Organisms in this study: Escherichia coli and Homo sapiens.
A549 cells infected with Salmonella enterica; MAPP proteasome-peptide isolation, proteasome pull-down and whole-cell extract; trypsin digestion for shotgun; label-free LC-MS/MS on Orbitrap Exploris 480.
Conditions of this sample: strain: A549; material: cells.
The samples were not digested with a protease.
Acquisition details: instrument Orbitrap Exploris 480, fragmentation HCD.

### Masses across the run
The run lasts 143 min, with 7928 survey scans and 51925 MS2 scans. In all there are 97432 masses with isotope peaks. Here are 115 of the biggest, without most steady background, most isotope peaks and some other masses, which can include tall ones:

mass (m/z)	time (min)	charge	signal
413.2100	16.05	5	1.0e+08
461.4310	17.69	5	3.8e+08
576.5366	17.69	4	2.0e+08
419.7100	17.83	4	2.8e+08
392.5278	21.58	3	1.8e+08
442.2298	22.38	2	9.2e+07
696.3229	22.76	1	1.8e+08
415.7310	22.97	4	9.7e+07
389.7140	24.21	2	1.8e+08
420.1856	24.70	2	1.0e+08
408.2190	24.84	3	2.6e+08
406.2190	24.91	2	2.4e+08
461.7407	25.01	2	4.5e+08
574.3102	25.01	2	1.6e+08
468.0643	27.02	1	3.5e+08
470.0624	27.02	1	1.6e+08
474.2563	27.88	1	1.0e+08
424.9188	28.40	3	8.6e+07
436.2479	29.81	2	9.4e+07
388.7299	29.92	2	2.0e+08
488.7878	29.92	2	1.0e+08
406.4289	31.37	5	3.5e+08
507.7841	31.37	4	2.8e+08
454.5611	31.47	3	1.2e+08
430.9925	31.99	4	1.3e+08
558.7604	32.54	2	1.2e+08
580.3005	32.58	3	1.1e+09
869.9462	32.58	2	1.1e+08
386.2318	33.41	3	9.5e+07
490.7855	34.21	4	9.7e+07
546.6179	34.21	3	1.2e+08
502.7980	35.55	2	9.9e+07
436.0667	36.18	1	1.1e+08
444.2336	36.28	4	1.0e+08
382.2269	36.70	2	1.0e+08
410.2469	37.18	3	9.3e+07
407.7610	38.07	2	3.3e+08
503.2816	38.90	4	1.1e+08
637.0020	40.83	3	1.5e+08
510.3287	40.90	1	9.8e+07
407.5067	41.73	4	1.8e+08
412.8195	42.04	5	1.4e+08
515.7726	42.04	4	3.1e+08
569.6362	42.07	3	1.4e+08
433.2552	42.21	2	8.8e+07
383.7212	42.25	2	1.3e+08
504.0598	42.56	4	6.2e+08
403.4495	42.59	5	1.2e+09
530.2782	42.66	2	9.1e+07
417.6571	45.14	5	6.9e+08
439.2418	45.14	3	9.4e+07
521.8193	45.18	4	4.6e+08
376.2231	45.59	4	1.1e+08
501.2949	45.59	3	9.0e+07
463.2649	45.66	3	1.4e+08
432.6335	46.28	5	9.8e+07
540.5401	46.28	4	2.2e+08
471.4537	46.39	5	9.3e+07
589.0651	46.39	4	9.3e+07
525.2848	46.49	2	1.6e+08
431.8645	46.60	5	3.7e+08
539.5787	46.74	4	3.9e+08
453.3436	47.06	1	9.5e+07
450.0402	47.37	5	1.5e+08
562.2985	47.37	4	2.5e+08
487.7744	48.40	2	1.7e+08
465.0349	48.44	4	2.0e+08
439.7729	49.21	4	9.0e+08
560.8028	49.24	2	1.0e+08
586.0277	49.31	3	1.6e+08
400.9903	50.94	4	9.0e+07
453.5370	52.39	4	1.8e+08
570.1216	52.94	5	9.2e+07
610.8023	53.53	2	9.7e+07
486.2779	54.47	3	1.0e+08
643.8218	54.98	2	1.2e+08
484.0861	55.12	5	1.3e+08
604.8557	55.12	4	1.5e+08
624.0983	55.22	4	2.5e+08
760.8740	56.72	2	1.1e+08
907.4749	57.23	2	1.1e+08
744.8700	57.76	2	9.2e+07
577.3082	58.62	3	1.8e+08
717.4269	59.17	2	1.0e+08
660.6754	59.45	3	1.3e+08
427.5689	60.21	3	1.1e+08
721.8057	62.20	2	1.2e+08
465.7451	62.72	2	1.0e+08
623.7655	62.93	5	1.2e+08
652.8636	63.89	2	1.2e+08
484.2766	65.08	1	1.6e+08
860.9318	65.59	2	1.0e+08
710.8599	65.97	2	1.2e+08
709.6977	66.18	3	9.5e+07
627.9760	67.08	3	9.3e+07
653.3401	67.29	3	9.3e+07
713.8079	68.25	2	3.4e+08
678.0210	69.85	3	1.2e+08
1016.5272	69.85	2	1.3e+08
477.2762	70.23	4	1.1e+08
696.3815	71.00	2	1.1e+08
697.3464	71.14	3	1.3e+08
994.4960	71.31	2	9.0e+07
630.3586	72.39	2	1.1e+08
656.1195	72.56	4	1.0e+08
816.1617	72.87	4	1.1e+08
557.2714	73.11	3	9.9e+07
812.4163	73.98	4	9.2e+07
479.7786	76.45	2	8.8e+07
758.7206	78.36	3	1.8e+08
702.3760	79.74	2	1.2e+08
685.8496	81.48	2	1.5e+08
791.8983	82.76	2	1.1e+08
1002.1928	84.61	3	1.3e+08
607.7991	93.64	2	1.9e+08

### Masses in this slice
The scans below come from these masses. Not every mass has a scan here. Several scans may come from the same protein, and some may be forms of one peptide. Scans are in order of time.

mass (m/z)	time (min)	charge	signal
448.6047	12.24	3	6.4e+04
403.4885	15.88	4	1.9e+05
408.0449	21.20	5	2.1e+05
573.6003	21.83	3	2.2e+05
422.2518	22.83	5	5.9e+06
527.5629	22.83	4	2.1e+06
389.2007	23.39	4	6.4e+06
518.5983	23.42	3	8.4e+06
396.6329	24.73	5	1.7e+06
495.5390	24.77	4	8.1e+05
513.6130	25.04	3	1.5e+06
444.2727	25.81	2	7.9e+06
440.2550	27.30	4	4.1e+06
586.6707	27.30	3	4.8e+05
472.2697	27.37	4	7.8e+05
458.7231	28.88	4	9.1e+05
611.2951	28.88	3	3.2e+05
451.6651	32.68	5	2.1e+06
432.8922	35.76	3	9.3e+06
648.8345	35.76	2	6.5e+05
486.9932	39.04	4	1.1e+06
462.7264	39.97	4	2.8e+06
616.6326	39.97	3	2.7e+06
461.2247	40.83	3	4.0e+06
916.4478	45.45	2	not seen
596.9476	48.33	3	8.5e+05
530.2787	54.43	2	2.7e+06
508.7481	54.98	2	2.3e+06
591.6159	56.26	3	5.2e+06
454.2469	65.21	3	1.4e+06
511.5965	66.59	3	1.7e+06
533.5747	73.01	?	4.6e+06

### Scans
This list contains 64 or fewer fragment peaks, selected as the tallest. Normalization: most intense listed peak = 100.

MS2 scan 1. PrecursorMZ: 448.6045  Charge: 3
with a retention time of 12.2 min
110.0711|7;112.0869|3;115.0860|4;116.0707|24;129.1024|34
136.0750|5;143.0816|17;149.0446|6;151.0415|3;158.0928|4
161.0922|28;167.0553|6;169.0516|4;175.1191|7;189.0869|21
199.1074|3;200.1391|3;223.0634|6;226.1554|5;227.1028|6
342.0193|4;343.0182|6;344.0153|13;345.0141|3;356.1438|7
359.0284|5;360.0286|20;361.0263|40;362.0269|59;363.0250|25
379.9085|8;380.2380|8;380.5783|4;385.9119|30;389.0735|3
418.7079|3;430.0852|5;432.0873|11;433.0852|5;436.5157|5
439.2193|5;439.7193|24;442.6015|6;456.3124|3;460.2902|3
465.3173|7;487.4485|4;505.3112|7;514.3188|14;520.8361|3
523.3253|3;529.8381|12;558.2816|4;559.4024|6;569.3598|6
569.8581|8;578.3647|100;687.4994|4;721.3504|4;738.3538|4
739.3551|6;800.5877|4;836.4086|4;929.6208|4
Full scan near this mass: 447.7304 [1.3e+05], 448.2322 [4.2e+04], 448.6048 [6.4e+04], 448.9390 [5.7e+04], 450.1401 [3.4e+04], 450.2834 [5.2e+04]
Top candidate: STPEEIKKRKK
Probability: 99%
Source protein: Destrin (DSTN, P60981)
Annotated peaks:
R-17 immonium	112.0869
y1-18	129.1024
a2	161.0922
b2	189.0869
internal PEE	356.1438
y9^3+	385.9119
prec-18^3+	442.6015
y7-18^2+	456.3124
y7^2+	465.3173
y8-18^2+	520.8361
y8^2+	529.8381
y4	559.4024
y9-18^2+	569.3598
y9-18^2+ M+1	569.8581
y9^2+	578.3647
y5	687.4994
y6	800.5877
y7	929.6208

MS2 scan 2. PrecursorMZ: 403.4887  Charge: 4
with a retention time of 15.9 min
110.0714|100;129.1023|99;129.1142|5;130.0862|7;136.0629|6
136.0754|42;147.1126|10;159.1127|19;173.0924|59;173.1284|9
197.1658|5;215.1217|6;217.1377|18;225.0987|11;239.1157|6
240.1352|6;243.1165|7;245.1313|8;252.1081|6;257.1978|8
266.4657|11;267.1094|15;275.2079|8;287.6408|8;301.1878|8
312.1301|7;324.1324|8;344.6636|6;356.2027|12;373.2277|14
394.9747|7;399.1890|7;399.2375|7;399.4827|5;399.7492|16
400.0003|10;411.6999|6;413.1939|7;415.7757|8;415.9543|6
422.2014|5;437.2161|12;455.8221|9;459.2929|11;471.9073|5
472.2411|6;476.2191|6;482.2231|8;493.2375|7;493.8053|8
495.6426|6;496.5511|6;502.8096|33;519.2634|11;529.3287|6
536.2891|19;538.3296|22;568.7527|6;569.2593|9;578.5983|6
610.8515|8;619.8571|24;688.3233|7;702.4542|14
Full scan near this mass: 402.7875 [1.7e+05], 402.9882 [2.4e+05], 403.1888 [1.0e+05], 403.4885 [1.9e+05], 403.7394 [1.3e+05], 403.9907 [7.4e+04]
Top candidate: KMIYASSKDAIKKK
Probability: 99%
Source protein: Destrin (DSTN, P60981) (or a close relative)
Annotated peaks:
y1-18	129.1023
y1-17	130.0862
Y immonium	136.0754
y1	147.1126
b2-17	243.1165
y2-18	257.1978
y2	275.2079
b3-17	356.2027
b3	373.2277
prec-17^4+	399.2375
y7^2+	415.7757
y8^2+	459.2929
y9-18^2+	493.8053
y9^2+	502.8096
b4-17	519.2634
y10-18^2+	529.3287
b4	536.2891
y10^2+	538.3296
y11-18^2+	610.8515
y11^2+	619.8571
y6	702.4542

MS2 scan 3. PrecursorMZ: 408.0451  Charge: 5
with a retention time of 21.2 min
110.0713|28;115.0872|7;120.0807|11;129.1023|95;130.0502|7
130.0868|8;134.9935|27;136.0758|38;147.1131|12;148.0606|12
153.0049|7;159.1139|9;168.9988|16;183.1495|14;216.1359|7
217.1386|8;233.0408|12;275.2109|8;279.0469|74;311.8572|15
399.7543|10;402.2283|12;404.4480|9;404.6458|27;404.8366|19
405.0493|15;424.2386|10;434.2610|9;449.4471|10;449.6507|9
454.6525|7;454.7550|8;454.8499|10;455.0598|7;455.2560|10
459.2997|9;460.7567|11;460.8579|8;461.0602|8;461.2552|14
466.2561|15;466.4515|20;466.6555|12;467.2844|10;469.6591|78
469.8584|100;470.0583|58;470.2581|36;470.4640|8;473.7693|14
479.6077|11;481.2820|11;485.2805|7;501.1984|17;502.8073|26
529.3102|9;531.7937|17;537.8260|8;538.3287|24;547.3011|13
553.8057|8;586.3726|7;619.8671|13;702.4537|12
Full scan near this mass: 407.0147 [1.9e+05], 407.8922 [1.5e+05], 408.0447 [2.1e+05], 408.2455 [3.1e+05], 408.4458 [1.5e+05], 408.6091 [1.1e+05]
Relative to scan 2, this peptide measures about 425.26 Da heavier. Shared peaks include that scan's y1, y2, y6, y8^2+, y9^2+, y10^2+ and y11^2+.
Top candidate: PLKSKMIYASSKDAIKKK
Probability: 90%
Source protein: Destrin (DSTN, P60981) (or a close relative)
Annotated peaks:
y1-18	129.1023
y1-17	130.0868
Y immonium	136.0758
y1	147.1131
a2	183.1495
y2	275.2109
b7^2+	399.7543
prec-18^5+	404.4480
prec-17^5+	404.6458
y8^2+	459.2997
b8^2+	481.2820
y9^2+	502.8073
y10^2+	538.3287
y11^2+	619.8671
y6	702.4537

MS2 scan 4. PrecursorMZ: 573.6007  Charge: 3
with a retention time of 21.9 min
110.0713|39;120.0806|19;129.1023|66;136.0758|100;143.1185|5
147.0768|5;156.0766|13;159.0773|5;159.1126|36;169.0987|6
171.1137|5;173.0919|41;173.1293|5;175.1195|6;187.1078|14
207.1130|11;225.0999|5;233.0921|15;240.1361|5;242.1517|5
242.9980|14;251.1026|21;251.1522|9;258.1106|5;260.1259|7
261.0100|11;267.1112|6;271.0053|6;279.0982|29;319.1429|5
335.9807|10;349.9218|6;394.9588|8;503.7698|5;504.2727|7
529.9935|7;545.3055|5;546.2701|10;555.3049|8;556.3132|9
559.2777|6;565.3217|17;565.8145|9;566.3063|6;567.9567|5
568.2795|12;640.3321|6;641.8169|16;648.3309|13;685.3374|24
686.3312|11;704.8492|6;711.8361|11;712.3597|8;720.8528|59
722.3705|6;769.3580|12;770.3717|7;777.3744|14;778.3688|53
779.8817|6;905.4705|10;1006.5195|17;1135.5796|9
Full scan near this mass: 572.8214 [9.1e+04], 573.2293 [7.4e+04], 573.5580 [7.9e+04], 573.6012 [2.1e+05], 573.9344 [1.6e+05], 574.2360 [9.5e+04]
Top candidate: YDASFETKESRKEE
Probability: 99%
Source protein: Destrin (DSTN, P60981)
Annotated peaks:
F immonium	120.0806
Y immonium	136.0758
internal AS	159.0773
a2	251.1026
b2	279.0982
y8^2+	503.7698
y9-18^2+	559.2777
y9^2+	568.2795
y10^2+	641.8169
y5	648.3309
y11^2+	685.3374
y12^2+	720.8528
y13-18^2+	769.3580
y6	777.3744
y13^2+	778.3688
y7	905.4705
y8	1006.5195

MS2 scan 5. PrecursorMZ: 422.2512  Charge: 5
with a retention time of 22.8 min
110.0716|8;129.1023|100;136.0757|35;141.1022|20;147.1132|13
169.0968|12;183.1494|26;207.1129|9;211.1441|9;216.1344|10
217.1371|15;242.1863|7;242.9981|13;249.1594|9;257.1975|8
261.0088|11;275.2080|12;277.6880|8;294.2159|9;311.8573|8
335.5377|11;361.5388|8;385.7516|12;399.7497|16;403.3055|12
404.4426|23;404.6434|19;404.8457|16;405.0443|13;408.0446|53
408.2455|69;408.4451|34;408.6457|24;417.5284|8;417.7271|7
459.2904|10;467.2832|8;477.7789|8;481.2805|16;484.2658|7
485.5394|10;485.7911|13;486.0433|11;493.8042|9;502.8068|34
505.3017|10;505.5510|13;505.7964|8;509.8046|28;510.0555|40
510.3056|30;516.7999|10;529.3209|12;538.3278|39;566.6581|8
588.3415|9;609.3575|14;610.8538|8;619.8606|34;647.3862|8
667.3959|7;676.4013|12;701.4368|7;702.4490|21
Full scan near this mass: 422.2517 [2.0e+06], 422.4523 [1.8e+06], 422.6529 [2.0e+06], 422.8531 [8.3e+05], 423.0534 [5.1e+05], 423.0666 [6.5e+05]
Compared with scan 3, this peptide measures about 71.03 Da heavier. Shared peaks include that scan's y1, y2, y6, y8^2+, y9^2+, y10^2+ and y11^2+. Moved by the same mass, divided by the ion's charge: scan 3's b8^2+ to 516.7999 (b9^2+ here).
Top candidate: APLKSKMIYASSKDAIKKK
Probability: 99%
Source protein: Destrin (DSTN, P60981) (or a close relative)
Annotated peaks:
y1-18	129.1023
Y immonium	136.0757
a2	141.1022
y1	147.1132
b2	169.0968
b5^2+	249.1594
y2-18	257.1975
y2	275.2080
y5^2+	294.2159
y9^3+	335.5377
y3	403.3055
y18^5+	408.0446
y18^5+ M+1	408.2455
y18^5+ M+2	408.4451
y18^5+ M+3	408.6457
y8^2+	459.2904
y9-18^2+	493.8042
y9^2+	502.8068
b9^2+	516.7999
y10-18^2+	529.3209
y10^2+	538.3278
y15^3+	566.6581
y16^3+	609.3575
y11-18^2+	610.8538
y11^2+	619.8606
y12-18^2+	667.3959
y12^2+	676.4013
y6	702.4490

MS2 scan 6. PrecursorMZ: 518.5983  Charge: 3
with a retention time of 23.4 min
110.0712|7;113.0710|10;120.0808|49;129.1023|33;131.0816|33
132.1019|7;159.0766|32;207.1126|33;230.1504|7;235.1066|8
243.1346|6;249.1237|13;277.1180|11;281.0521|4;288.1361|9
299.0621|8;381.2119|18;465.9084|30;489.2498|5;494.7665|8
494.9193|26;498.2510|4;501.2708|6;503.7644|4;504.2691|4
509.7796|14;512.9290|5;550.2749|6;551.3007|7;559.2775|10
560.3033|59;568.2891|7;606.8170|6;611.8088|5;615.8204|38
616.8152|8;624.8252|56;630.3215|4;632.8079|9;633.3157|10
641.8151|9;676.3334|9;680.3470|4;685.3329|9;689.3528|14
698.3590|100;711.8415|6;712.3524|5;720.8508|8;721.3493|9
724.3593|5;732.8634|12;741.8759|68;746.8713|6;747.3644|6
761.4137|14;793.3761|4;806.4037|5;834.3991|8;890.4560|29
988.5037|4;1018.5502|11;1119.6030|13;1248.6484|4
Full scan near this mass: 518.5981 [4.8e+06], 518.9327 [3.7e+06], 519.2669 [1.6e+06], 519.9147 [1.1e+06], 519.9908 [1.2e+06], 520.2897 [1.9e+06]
Top candidate: ASFETKESRKEEL
Probability: 99%
Source protein: Destrin (DSTN, P60981)
Annotated peaks:
F immonium	120.0808
a2	131.0816
y1	132.1019
b2	159.0766
internal SF-28	207.1126
internal TK	230.1504
internal SF	235.1066
y2-18	243.1346
internal FE-28	249.1237
internal FE	277.1180
b3-18	288.1361
y6^2+	381.2119
y11^3+	465.9084
y12^3+	494.9193
y8-17^2+	501.2708
y8^2+	509.7796
prec-17^3+	512.9290
y9-18^2+	551.3007
y9^2+	560.3033
y10-18^2+	615.8204
y10^2+	624.8252
y11-18^2+	689.3528
y11^2+	698.3590
b12^2+	711.8415
y12-18^2+	732.8634
y12^2+	741.8759
y6	761.4137
b7	793.3761
y7	890.4560
y8	1018.5502
y9	1119.6030
y10	1248.6484

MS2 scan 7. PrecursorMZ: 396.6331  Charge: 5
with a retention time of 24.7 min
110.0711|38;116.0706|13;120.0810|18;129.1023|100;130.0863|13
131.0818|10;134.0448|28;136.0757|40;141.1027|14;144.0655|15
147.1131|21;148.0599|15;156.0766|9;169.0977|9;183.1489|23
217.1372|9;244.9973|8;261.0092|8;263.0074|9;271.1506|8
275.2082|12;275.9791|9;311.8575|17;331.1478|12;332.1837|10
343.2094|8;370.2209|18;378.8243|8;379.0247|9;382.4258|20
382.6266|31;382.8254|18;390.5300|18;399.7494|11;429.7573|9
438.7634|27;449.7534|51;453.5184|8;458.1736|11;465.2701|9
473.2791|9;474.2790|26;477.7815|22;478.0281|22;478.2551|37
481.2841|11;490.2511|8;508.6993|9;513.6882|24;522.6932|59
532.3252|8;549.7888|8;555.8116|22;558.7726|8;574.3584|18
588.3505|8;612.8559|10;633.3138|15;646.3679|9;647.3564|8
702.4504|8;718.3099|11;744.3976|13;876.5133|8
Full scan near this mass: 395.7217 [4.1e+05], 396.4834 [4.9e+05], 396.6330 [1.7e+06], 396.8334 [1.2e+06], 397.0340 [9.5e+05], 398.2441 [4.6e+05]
Relative to scan 5, this peptide measures about 128.09 Da lighter. The peaks in common include scan 5's b2, y1 and y2. Moved by the same mass, divided by the ion's charge: scan 5's y6 to 574.3584 (y5 here), y9^2+ to 438.7634 (y8^2+ here), y10^2+ to 474.2790 (y9^2+ here), y11^2+ to 555.8116 (y10^2+ here), y18^5+ to 382.4258 (y17^5+ here).
Top candidate: APLKSKMIYASSKDAIKK
Probability: 90%
Source protein: Destrin (DSTN, P60981) (or a close relative)
Annotated peaks:
y1-18	129.1023
y1-17	130.0863
Y immonium	136.0757
a2	141.1027
y1	147.1131
b2	169.0977
y2	275.2082
y17^5+	382.4258
y17^5+ M+1	382.6266
y17^5+ M+2	382.8254
y8-18^2+	429.7573
y8^2+	438.7634
y9-18^2+	465.2701
y9^2+	474.2790
y10^2+	555.8116
y5	574.3584
y6	702.4504
y8	876.5133

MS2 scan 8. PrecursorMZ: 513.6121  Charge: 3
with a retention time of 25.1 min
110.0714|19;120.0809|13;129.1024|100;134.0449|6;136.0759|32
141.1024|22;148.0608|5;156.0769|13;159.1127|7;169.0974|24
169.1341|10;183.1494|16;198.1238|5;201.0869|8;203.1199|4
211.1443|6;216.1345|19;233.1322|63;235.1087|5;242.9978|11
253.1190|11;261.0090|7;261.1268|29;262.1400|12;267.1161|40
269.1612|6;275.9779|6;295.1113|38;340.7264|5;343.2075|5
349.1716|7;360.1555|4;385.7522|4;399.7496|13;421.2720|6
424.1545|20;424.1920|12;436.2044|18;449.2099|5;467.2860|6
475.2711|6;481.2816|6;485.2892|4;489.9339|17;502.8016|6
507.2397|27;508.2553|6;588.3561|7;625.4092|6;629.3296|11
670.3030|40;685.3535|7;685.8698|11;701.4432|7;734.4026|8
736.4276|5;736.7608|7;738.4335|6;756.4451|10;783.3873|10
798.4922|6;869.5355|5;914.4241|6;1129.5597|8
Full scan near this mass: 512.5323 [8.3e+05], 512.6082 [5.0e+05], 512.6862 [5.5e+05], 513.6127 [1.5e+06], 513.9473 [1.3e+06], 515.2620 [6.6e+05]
Relative to scan 7, the neutral mass is about 440.31 Da lighter. The peaks in common include scan 7's b2. Shifted by that mass: scan 7's y5 to 134.0449 (y1 here), y6 to 262.1400 (y2 here), y8 to 436.2044 (y4 here).
Top candidate: APLKSKMIYASSKD
Probability: 99%
Source protein: Destrin (DSTN, P60981) (or a close relative)
Annotated peaks:
y1	134.0449
Y immonium	136.0759
a2	141.1024
b2	169.0974
y2	262.1400
y3	349.1716
y4	436.2044
y8-17^2+	449.2099
internal KSKM	475.2711
y13^3+	489.9339
y5	507.2397
b6	625.4092
y11^2+	629.3296
y6	670.3030
y12^2+	685.8698
y13^2+	734.4026
b7-18	738.4335
b7	756.4451
y7	783.3873
b8	869.5355
y8	914.4241
y10	1129.5597

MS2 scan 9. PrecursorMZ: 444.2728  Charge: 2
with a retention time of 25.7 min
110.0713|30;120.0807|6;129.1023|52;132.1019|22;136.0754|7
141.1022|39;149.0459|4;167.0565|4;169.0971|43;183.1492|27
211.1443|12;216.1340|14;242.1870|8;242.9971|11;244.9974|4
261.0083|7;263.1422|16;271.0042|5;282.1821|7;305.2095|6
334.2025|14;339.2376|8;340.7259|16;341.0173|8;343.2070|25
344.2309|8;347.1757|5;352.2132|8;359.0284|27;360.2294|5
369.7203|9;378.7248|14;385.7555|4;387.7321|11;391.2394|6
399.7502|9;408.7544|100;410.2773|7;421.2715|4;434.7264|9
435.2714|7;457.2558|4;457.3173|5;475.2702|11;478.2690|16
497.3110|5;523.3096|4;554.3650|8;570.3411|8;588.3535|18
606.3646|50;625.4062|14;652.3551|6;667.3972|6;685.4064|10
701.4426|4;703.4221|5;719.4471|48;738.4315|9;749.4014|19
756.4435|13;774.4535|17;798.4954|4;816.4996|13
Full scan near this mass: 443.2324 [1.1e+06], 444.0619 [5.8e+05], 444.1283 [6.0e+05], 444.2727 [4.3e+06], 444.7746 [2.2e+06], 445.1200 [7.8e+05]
Against scan 8, the neutral mass is about 651.28 Da lighter. Recurring here: that scan's b2, b6 and b7. Shifted by that mass, divided by the ion's charge: scan 8's y7 to 132.1019 (y1 here), y8 to 263.1422 (y2 here), y10 to 478.2690 (y4 here), y12^2+ to 360.2294 (y6^2+ here), y13^2+ to 408.7544 (y7^2+ here).
Top candidate: APLKSKMI
Probability: 99%
Source protein: Destrin (DSTN, P60981) (or a close relative)
Annotated peaks:
y1	132.1019
a2	141.1022
b2	169.0971
internal PL-28	183.1492
internal PL	211.1443
internal KS	216.1340
internal LK	242.1870
y2	263.1422
b3	282.1821
internal PLK	339.2376
internal KSK	344.2309
internal SKM	347.1757
y6^2+	360.2294
b7-18^2+	369.7203
b7^2+	378.7248
y3	391.2394
y7-18^2+	399.7502
y7^2+	408.7544
b4	410.2773
prec-18^2+	435.2714
internal KSKM	475.2702
y4	478.2690
b5	497.3110
internal PLKSK	554.3650
y5-18	588.3535
y5	606.3646
b6	625.4062
internal PLKSKM	685.4064
y6-18	701.4426
y6	719.4471
b7-18	738.4315
b7	756.4435
y7-18	798.4954
y7	816.4996

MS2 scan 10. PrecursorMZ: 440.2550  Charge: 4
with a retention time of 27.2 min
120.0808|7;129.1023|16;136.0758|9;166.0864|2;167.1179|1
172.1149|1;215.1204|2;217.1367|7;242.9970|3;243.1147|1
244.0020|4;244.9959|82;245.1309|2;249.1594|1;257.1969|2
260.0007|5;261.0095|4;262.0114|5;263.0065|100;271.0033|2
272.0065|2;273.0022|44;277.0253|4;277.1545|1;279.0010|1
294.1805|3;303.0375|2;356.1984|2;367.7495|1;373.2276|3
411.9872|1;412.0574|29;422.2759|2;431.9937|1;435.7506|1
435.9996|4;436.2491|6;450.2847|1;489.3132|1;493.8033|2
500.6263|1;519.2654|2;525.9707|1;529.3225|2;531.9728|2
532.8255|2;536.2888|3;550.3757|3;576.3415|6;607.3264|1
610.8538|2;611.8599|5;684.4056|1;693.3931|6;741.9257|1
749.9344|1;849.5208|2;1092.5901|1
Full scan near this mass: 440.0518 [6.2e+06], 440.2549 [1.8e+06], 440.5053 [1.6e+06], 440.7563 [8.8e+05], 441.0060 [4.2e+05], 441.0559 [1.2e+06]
Relative to scan 2, the neutral mass is about 147.07 Da heavier. Recurring here: scan 2's b3 and b4. Moved by the same mass, divided by the ion's charge: that scan's y1 to 294.1805 (y2 here), y2 to 422.2759 (y3 here), y6 to 849.5208 (y7 here), y7^2+ to 489.3132 (y8^2+ here), y8^2+ to 532.8255 (y9^2+ here).
Top candidate: KMIYASSKDAIKKKF
Probability: 99%
Source protein: Destrin (DSTN, P60981) (or a close relative)
Annotated peaks:
F immonium	120.0808
Y immonium	136.0758
y1	166.0864
b2-17	243.1147
y2-17	277.1545
y2	294.1805
b3-17	356.1984
y6^2+	367.7495
b3	373.2276
y3	422.2759
prec-18^4+	435.7506
prec-17^4+	435.9996
prec-17^4+ M+1	436.2491
y8^2+	489.3132
b4-17	519.2654
y9^2+	532.8255
b4	536.2888
y4	550.3757
y10^2+	576.3415
b5	607.3264
y11^2+	611.8599
y12^2+	693.3931
y13^2+	749.9344
y7	849.5208

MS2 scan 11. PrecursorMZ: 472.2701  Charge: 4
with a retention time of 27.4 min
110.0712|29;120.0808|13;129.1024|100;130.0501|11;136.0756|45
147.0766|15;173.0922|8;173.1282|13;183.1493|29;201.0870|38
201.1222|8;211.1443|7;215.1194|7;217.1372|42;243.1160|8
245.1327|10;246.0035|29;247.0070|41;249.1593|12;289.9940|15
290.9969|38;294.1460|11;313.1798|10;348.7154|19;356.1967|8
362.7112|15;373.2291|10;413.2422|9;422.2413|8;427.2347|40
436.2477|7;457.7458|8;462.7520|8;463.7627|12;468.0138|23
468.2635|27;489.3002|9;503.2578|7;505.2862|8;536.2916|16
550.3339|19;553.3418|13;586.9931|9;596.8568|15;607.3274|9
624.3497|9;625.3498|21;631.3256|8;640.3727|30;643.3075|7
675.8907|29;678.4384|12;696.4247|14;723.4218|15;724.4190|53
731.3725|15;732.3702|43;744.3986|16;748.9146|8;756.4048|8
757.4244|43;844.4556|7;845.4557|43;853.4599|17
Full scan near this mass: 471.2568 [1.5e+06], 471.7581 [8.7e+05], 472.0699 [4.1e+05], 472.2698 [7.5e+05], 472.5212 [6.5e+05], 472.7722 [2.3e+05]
Compared with scan 10, the neutral mass is about 128.06 Da heavier. Shared peaks include that scan's b3, b4 and b5. Shifted by that mass, divided by the ion's charge: scan 10's y1 to 294.1460 (y2 here), y2 to 422.2413 (y3 here), y3 to 550.3339 (y4 here), y4 to 678.4384 (y5 here), y8^2+ to 553.3418 (y9^2+ here).
Top candidate: KMIYASSKDAIKKKFQ
Probability: 99%
Source protein: Destrin (DSTN, P60981)
Annotated peaks:
F immonium	120.0808
y1-17	130.0501
Y immonium	136.0756
y1	147.0766
b2-17	243.1160
y2	294.1460
b3-17	356.1967
b3	373.2291
y3	422.2413
prec-17^4+	468.0138
prec-17^4+ M+1	468.2635
y8^2+	489.3002
y13^3+	505.2862
b4	536.2916
y4	550.3339
y9^2+	553.3418
y10^2+	596.8568
b5	607.3274
y11^2+	640.3727
y12^2+	675.8907
y5	678.4384
y13-17^2+	748.9146
y13^2+	757.4244

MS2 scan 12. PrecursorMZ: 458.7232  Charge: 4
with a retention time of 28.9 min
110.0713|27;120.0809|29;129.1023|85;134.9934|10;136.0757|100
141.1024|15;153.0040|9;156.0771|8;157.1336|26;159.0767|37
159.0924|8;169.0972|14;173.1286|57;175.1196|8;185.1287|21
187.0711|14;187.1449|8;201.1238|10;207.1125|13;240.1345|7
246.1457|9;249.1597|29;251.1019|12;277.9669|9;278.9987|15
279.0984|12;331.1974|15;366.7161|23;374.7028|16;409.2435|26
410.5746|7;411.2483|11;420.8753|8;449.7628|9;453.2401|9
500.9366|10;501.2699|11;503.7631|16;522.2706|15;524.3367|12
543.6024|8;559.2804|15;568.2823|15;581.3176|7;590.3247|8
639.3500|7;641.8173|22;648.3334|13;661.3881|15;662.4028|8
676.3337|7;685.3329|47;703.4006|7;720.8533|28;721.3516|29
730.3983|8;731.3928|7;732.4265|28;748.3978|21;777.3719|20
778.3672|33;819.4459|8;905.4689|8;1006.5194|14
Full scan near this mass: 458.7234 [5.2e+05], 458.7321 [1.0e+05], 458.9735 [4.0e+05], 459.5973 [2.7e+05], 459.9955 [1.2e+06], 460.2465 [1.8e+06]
Relative to scan 4, the neutral mass is about 113.08 Da heavier. The peaks in common include that scan's y7, y8, y8^2+, y9^2+, y10^2+, y11^2+, y12^2+ and y13^2+.
Top candidate: LYDASFETKESRKEE
Probability: 99%
Source protein: Destrin (DSTN, P60981)
Annotated peaks:
F immonium	120.0809
Y immonium	136.0757
a2	249.1597
y7^2+	453.2401
y8^2+	503.7631
y9-18^2+	559.2804
y9^2+	568.2823
y10^2+	641.8173
y5	648.3334
y11-18^2+	676.3337
y11^2+	685.3329
y12^2+	720.8533
y12^2+ M+1	721.3516
y6	777.3719
y13^2+	778.3672
y7	905.4689
y8	1006.5194

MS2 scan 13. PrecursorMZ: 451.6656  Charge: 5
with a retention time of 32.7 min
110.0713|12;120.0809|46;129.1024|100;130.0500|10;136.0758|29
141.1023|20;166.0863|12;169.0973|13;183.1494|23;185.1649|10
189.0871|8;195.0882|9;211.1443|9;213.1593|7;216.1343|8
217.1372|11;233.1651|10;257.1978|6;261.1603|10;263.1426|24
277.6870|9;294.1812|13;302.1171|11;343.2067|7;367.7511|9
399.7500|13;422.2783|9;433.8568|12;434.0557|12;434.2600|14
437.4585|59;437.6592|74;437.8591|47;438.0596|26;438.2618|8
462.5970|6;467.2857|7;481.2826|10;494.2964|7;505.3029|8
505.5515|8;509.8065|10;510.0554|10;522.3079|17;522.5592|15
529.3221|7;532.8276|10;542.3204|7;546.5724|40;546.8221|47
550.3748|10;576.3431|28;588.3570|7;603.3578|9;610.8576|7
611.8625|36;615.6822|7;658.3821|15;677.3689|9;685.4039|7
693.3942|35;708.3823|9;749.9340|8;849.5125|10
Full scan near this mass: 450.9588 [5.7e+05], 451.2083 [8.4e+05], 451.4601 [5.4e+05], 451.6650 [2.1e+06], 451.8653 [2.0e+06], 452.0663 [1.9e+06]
Compared with scan 5, the neutral mass is about 147.07 Da heavier. The peaks in common include that scan's b2. Shifted by that mass, divided by the ion's charge: scan 5's y1 to 294.1812 (y2 here), y2 to 422.2783 (y3 here), y3 to 550.3748 (y4 here), y5^2+ to 367.7511 (y6^2+ here), y6 to 849.5125 (y7 here).
Top candidate: APLKSKMIYASSKDAIKKKF
Probability: 99%
Source protein: Destrin (DSTN, P60981) (or a close relative)
Annotated peaks:
F immonium	120.0809
Y immonium	136.0758
a2	141.1023
y1	166.0863
b2	169.0973
y2	294.1812
y6^2+	367.7511
y3	422.2783
y19^5+	437.4585
y19^5+ M+1	437.6592
y19^5+ M+2	437.8591
y19^5+ M+3	438.0596
y12^3+	462.5970
y9^2+	532.8276
y4	550.3748
y10^2+	576.3431
y11^2+	611.8625
y16^3+	615.6822
y17^3+	658.3821
internal PLKSKM	685.4039
y12^2+	693.3942
y13^2+	749.9340
y7	849.5125

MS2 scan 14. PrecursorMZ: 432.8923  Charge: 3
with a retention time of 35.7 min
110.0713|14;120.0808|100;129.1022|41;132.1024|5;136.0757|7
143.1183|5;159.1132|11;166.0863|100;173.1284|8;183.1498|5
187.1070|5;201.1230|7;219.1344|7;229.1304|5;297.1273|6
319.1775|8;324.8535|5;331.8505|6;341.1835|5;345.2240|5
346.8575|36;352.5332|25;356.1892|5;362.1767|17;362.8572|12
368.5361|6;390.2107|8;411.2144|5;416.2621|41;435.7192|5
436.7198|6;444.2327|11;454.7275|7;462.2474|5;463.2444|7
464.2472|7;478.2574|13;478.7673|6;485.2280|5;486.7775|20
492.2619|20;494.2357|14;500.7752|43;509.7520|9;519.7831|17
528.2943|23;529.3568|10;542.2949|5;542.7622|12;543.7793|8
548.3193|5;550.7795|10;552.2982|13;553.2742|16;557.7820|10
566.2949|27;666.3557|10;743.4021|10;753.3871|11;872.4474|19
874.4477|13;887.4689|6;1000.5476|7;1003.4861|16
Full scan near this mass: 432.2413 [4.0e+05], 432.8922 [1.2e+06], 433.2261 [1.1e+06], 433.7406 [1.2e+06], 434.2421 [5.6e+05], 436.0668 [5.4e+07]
Top candidate: KESRKEELMF
Probability: 90%
Source protein: Destrin (DSTN, P60981)
Annotated peaks:
F immonium	120.0808
y1	166.0863
y2	297.1273
b7-17^2+	435.7192
b7^2+	444.2327
b8-17^2+	492.2619
b8^2+	500.7752
b9-17^2+	557.7820
b9^2+	566.2949
b8	1000.5476

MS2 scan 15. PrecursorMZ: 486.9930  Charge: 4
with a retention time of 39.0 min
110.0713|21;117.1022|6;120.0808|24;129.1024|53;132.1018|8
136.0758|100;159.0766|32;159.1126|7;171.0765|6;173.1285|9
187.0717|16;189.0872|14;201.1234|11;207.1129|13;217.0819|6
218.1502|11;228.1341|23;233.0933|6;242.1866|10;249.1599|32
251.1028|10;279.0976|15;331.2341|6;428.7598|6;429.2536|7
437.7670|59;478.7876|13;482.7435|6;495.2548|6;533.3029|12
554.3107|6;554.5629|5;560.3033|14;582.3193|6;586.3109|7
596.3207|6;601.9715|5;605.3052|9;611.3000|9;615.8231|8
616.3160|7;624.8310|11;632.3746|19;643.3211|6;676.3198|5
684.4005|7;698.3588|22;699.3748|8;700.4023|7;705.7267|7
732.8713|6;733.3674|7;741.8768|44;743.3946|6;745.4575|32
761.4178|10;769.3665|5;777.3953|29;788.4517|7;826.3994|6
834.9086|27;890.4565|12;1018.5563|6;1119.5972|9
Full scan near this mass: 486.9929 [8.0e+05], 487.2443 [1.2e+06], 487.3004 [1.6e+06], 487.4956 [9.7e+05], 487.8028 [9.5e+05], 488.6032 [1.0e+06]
Against scan 12, the neutral mass is about 113.08 Da heavier. Moved by the same mass, divided by the ion's charge: scan 12's y5 to 761.4178 (y6 here), y6 to 890.4565 (y7 here), y7 to 1018.5563 (y8 here), y8 to 1119.5972 (y9 here), y8^2+ to 560.3033 (y9^2+ here).
Top candidate: LYDASFETKESRKEEL
Probability: 99%
Source protein: Destrin (DSTN, P60981)
Annotated peaks:
F immonium	120.0808
y1	132.1018
Y immonium	136.0758
internal AS	159.0766
internal DA	187.0717
internal ES-28	189.0872
internal ES	217.0819
a2	249.1599
internal YD-28	251.1028
internal YD	279.0976
prec-17^4+	482.7435
y9^2+	560.3033
y15^3+	611.3000
y10-18^2+	615.8231
y10-17^2+	616.3160
y10^2+	624.8310
y11^2+	698.3588
y12-18^2+	732.8713
y12-17^2+	733.3674
y12^2+	741.8768
y6-18	743.3946
y6	761.4178
y13^2+	777.3953
y14-17^2+	826.3994
y14^2+	834.9086
y7	890.4565
y8	1018.5563
y9	1119.5972

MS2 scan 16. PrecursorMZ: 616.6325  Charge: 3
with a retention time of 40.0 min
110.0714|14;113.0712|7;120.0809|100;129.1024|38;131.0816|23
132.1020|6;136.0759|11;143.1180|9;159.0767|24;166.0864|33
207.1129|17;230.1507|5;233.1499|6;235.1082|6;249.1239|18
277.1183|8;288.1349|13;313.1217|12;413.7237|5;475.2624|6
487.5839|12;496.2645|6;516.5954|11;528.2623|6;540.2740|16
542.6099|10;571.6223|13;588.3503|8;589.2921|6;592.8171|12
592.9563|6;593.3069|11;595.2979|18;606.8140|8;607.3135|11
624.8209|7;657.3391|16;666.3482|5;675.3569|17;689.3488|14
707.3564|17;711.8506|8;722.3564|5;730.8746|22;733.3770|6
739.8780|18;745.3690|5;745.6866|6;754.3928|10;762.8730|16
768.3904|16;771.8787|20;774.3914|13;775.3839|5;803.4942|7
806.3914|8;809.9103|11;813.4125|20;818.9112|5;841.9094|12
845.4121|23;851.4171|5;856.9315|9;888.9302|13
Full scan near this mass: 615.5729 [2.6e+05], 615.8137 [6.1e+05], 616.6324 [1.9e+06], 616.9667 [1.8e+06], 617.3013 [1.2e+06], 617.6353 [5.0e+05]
Relative to scan 6, this peptide measures about 294.10 Da heavier. Shared peaks include scan 6's b2 and b12^2+. Moved by the same mass, divided by the ion's charge: that scan's y6^2+ to 528.2623 (y8^2+ here), y9^2+ to 707.3564 (y11^2+ here), y10^2+ to 771.8787 (y12^2+ here), y11^2+ to 845.4121 (y13^2+ here), y12^2+ to 888.9302 (y14^2+ here).
Top candidate: ASFETKESRKEELM(+15.99)F
Probability: 99%
Source protein: Destrin (DSTN, P60981)
Annotated peaks:
F immonium	120.0809
a2	131.0816
b2	159.0767
y1	166.0864
y2-64	249.1239
b3-18	288.1349
y2	313.1217
y8-64^2+	496.2645
y8^2+	528.2623
y14^3+	592.9563
prec-64^3+	595.2979
y11-64^2+	675.3569
y11^2+	707.3564
b12^2+	711.8506
y12-64^2+	739.8780
y12-18^2+	762.8730
b13^2+	768.3904
y12^2+	771.8787
y13-64^2+	813.4125
b14^2+	841.9094
y13^2+	845.4121
y14-64^2+	856.9315
y14^2+	888.9302

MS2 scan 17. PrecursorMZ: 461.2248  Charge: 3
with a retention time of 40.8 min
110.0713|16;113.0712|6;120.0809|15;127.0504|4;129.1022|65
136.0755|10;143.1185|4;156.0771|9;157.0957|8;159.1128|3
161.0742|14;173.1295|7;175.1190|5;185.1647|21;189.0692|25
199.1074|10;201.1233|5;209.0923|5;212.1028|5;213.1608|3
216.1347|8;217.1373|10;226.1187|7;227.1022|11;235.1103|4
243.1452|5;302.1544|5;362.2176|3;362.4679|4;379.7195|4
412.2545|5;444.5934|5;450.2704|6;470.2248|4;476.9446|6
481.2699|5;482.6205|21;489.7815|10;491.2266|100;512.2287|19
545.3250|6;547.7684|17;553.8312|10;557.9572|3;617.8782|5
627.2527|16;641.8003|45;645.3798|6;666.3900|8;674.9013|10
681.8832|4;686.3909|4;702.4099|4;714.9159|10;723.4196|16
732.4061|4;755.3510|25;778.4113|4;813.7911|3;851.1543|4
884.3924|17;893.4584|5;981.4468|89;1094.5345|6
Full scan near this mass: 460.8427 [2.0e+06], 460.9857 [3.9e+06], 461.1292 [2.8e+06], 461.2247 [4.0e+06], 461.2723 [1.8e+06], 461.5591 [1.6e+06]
Top candidate: VGMLPEKDCRYA
Probability: 99%
Source protein: Destrin (DSTN, P60981)
Annotated peaks:
a2	129.1022
Y immonium	136.0755
b2	157.0957
internal GM-28	161.0742
internal GM	189.0692
internal PE-28	199.1074
internal PE-18	209.0923
internal PE	227.1022
internal GML	302.1544
internal PEKD	470.2248
y8^2+	491.2266
y4	512.2287
y9^2+	547.7684
y5	627.2527
y11^2+	641.8003
y6	755.3510
y7	884.3924
y8	981.4468
y9	1094.5345

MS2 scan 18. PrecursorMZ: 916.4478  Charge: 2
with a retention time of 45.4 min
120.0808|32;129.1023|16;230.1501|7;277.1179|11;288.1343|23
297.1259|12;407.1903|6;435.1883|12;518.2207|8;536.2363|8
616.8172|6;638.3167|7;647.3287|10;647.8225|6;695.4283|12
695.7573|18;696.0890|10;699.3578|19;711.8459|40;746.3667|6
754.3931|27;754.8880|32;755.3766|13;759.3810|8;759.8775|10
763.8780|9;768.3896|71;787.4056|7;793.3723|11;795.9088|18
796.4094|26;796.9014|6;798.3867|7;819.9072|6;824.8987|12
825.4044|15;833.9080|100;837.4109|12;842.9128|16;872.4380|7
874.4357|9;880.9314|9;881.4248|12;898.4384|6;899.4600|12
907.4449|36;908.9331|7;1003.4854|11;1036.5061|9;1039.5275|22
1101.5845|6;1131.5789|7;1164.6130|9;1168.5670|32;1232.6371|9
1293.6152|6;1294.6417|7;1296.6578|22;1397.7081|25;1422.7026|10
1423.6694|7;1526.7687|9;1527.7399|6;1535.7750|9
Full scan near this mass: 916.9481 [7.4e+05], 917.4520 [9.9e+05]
Against scan 16, the neutral mass is about 15.99 Da lighter. Recurring here: that scan's b12^2+ and b13^2+. Moved by the same mass, divided by the ion's charge: that scan's b14^2+ to 833.9080, y2 to 297.1259, y11^2+ to 699.3578, y12^2+ to 763.8780, y13^2+ to 837.4109.
Top candidate: ASFETKESRKEELMF
Probability: 99%
Source protein: Destrin (DSTN, P60981)
Annotated peaks:
F immonium	120.0808
internal TK	230.1501
internal FE	277.1179
b3-18	288.1343
y2	297.1259
a4	407.1903
b4	435.1883
b5-18	518.2207
b5	536.2363
b11-18^2+	638.3167
b11^2+	647.3287
y11^2+	699.3578
b12^2+	711.8459
b13-18^2+	759.3810
b13-17^2+	759.8775
y12^2+	763.8780
b13^2+	768.3896
b7	793.3723
b14-18^2+	824.8987
b14-17^2+	825.4044
b14^2+	833.9080
y13^2+	837.4109
y14^2+	880.9314
prec-18^2+	907.4449
b9	1036.5061
y8	1039.5275
b10	1164.6130
y9	1168.5670
y10	1296.6578
y11	1397.7081
b12	1422.7026
y12	1526.7687
b13	1535.7750

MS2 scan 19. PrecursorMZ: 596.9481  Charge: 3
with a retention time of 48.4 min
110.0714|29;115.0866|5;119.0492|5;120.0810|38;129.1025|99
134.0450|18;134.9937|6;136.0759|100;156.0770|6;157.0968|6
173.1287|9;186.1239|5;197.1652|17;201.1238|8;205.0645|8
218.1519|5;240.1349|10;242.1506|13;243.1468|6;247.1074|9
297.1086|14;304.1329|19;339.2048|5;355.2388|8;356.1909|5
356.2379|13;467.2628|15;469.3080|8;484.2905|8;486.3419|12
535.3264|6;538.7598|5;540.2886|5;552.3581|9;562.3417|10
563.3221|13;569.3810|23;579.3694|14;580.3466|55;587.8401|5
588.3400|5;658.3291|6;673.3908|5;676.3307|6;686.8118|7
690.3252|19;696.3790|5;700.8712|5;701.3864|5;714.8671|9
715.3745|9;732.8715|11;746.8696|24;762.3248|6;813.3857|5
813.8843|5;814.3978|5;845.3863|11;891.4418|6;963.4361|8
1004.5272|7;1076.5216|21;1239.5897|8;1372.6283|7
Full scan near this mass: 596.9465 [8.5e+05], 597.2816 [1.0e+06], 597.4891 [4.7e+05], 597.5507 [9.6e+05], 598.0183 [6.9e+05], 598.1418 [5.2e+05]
Top candidate: VGM(+15.99)LPEKDCRYALYD
Probability: 99%
Source protein: Destrin (DSTN, P60981)
Annotated peaks:
a2	129.1025
y1	134.0450
Y immonium	136.0759
b2	157.0968
b3-64	240.1349
y2	297.1086
b3	304.1329
y11^2+	686.8118
b12^2+	690.3252
b13^2+	746.8696
y14-64^2+	813.3857
y14-64^2+ M+1	813.8843
y14^2+	845.3863
y11	1372.6283

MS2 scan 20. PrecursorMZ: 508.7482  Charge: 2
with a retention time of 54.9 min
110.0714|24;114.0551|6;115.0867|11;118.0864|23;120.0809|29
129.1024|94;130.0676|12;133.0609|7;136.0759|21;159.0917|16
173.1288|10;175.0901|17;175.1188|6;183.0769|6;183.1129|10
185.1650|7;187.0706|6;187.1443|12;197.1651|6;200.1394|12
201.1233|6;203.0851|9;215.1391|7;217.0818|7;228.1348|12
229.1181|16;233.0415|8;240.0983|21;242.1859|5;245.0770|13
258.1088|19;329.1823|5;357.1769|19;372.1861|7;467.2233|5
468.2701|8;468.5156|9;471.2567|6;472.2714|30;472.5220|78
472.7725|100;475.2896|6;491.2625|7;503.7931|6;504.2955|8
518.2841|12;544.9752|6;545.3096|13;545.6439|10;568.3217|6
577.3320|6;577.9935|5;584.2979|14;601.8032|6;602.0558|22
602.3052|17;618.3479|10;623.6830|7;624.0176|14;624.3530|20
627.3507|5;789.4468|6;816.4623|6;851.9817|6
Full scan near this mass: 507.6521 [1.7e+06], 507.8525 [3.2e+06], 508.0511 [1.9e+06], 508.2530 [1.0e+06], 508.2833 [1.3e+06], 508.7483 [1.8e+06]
Top candidate: (+42.01)-ASGVQVADEV
Probability: 90%
Source protein: Destrin (DSTN, P60981)
Annotated peaks:
b1	114.0551
y1	118.0864
b2-18	183.0769
y2-18	229.1181
b3-18	240.0983
b3	258.1088
a4	329.1823
b4	357.1769
b5-18	467.2233

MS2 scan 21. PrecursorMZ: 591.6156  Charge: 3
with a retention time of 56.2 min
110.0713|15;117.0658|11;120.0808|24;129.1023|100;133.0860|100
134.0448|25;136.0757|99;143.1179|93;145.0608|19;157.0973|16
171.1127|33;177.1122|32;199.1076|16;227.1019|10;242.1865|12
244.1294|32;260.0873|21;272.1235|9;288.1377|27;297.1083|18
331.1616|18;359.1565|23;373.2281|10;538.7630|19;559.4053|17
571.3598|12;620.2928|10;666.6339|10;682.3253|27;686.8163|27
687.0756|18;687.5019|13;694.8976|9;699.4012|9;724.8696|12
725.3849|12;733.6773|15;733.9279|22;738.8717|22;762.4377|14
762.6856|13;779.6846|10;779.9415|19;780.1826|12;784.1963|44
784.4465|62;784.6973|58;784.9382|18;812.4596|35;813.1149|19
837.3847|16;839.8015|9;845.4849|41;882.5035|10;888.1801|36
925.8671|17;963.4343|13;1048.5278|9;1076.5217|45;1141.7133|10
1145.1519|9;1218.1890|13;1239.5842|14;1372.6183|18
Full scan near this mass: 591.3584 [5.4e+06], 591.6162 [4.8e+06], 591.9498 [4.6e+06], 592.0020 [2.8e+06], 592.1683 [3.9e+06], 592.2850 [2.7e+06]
Against scan 19, this peptide measures about 16.00 Da lighter. Recurring here: that scan's b2, y1, y2, y11 and y11^2+. Moved by the same mass, divided by the ion's charge: that scan's b3 to 288.1377, b12^2+ to 682.3253, b13^2+ to 738.8717, y14^2+ to 837.3847.
Top candidate: VGMLPEKDCRYALYD
Probability: 99%
Source protein: Destrin (DSTN, P60981)
Annotated peaks:
a2	129.1023
y1	134.0448
Y immonium	136.0757
b2	157.0973
b3	288.1377
y2	297.1083
b12^2+	682.3253
y11^2+	686.8163
b13^2+	738.8717
y14^2+	837.3847
y11	1372.6183

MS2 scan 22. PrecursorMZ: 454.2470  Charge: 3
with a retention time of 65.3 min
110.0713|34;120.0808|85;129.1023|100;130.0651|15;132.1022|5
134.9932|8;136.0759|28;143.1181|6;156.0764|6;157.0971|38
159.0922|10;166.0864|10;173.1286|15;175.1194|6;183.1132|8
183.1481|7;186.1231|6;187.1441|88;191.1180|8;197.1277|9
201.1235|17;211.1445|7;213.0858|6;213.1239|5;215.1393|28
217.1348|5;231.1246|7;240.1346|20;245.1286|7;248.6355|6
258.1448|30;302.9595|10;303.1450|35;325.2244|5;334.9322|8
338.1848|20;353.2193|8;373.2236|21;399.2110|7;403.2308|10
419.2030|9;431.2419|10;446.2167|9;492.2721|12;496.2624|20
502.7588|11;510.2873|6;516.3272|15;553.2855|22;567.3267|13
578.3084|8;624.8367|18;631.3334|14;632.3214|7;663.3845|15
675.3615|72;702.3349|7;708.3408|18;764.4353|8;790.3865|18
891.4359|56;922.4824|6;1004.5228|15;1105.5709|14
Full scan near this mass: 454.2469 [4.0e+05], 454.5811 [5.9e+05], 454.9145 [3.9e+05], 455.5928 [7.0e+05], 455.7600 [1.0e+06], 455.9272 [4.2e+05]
Top candidate: VGVTITDPFKHF
Probability: 99%
Source protein: Destrin (DSTN, P60981)
Annotated peaks:
H immonium	110.0713
F immonium	120.0808
a2	129.1023
b2	157.0971
y1	166.0864
internal VT-28	173.1286
internal VT-18	183.1132
internal TI-28	187.1441
internal TI-18	197.1277
internal VT	201.1235
internal DP	213.0858
internal TI	215.1393
internal PF-28	217.1348
internal GVT-18	240.1346
internal PF	245.1286
internal GVT	258.1448
y2	303.1450
y5^2+	338.1848
internal PFK	373.2236
y3	431.2419
y7^2+	446.2167
y8^2+	502.7588
y9^2+	553.2855
y4	578.3084
y11^2+	631.3334
y5	675.3615
y6	790.3865
y7	891.4359
y8	1004.5228
y9	1105.5709

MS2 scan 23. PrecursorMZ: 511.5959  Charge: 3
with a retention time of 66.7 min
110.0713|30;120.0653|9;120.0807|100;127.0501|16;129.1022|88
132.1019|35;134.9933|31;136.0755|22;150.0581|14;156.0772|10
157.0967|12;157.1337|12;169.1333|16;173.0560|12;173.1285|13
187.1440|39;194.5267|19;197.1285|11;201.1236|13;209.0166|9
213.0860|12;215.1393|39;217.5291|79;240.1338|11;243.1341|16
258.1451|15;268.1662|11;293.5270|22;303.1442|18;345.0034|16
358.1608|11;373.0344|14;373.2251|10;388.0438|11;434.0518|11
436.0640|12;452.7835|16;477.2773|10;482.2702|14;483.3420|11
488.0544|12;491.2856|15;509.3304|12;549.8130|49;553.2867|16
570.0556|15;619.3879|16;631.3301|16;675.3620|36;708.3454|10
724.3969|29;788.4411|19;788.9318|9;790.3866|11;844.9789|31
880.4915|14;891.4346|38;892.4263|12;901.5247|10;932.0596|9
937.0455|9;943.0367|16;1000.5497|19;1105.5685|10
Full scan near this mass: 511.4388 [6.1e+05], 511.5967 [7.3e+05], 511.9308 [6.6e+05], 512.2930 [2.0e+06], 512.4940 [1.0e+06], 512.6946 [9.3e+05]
Compared with scan 22, this peptide measures about 172.05 Da heavier. Shared peaks include that scan's y2, y5, y6, y7, y9, y9^2+ and y11^2+.
Top candidate: GDVGVTITDPFKHF
Probability: 99%
Source protein: Destrin (DSTN, P60981)
Annotated peaks:
H immonium	110.0713
F immonium	120.0807
b2	173.0560
internal GVT-18	240.1338
internal GVT	258.1451
y2	303.1442
internal PFK	373.2251
y9^2+	553.2867
y11^2+	631.3301
y5	675.3620
y6	790.3866
y7	891.4346
y9	1105.5685

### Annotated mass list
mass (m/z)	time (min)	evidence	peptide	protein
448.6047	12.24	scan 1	STPEEIKKRKK	DSTN
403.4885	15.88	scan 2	KMIYASSKDAIKKK	DSTN (or a close relative)
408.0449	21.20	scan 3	PLKSKMIYASSKDAIKKK	DSTN (or a close relative)
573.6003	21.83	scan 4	YDASFETKESRKEE	DSTN
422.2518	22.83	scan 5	APLKSKMIYASSKDAIKKK	DSTN (or a close relative)
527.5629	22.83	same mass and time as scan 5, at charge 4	APLKSKMIYASSKDAIKKK	DSTN (or a close relative)
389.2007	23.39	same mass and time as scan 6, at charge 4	ASFETKESRKEEL	DSTN
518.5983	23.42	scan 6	ASFETKESRKEEL	DSTN
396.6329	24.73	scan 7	APLKSKMIYASSKDAIKK	DSTN (or a close relative)
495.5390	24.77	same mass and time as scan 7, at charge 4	APLKSKMIYASSKDAIKK	DSTN (or a close relative)
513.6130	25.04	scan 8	APLKSKMIYASSKD	DSTN (or a close relative)
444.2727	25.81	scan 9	APLKSKMI	DSTN (or a close relative)
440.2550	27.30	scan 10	KMIYASSKDAIKKKF	DSTN (or a close relative)
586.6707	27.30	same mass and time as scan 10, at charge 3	KMIYASSKDAIKKKF	DSTN (or a close relative)
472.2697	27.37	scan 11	KMIYASSKDAIKKKFQ	DSTN
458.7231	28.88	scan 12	LYDASFETKESRKEE	DSTN
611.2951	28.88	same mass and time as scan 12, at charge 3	LYDASFETKESRKEE	DSTN
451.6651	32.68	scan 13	APLKSKMIYASSKDAIKKKF	DSTN (or a close relative)
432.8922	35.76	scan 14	KESRKEELMF	DSTN
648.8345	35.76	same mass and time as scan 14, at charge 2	KESRKEELMF	DSTN
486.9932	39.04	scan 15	LYDASFETKESRKEEL	DSTN
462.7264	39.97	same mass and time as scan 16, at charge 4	ASFETKESRKEELM(+15.99)F	DSTN
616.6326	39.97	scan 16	ASFETKESRKEELM(+15.99)F	DSTN
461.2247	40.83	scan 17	VGMLPEKDCRYA	DSTN
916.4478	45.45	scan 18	ASFETKESRKEELMF	DSTN
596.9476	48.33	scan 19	VGM(+15.99)LPEKDCRYALYD	DSTN
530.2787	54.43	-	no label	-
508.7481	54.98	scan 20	(+42.01)-ASGVQVADEV	DSTN
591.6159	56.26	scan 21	VGMLPEKDCRYALYD	DSTN
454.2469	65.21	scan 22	VGVTITDPFKHF	DSTN
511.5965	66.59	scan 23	GDVGVTITDPFKHF	DSTN
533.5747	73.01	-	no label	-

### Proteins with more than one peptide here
- Scans 1, 2, 3, 4, 5, 6, 7, 8, 9, 10, 11, 12, 13, 14, 15, 16, 17, 18, 19, 20, 21, 22 and 23: 21 peptides of Destrin (DSTN, P60981). These scans cover residues 2-11, 24-34, 58-101 and 109-129 of its 165 residues. 8 of the peptides could also come from a close relative.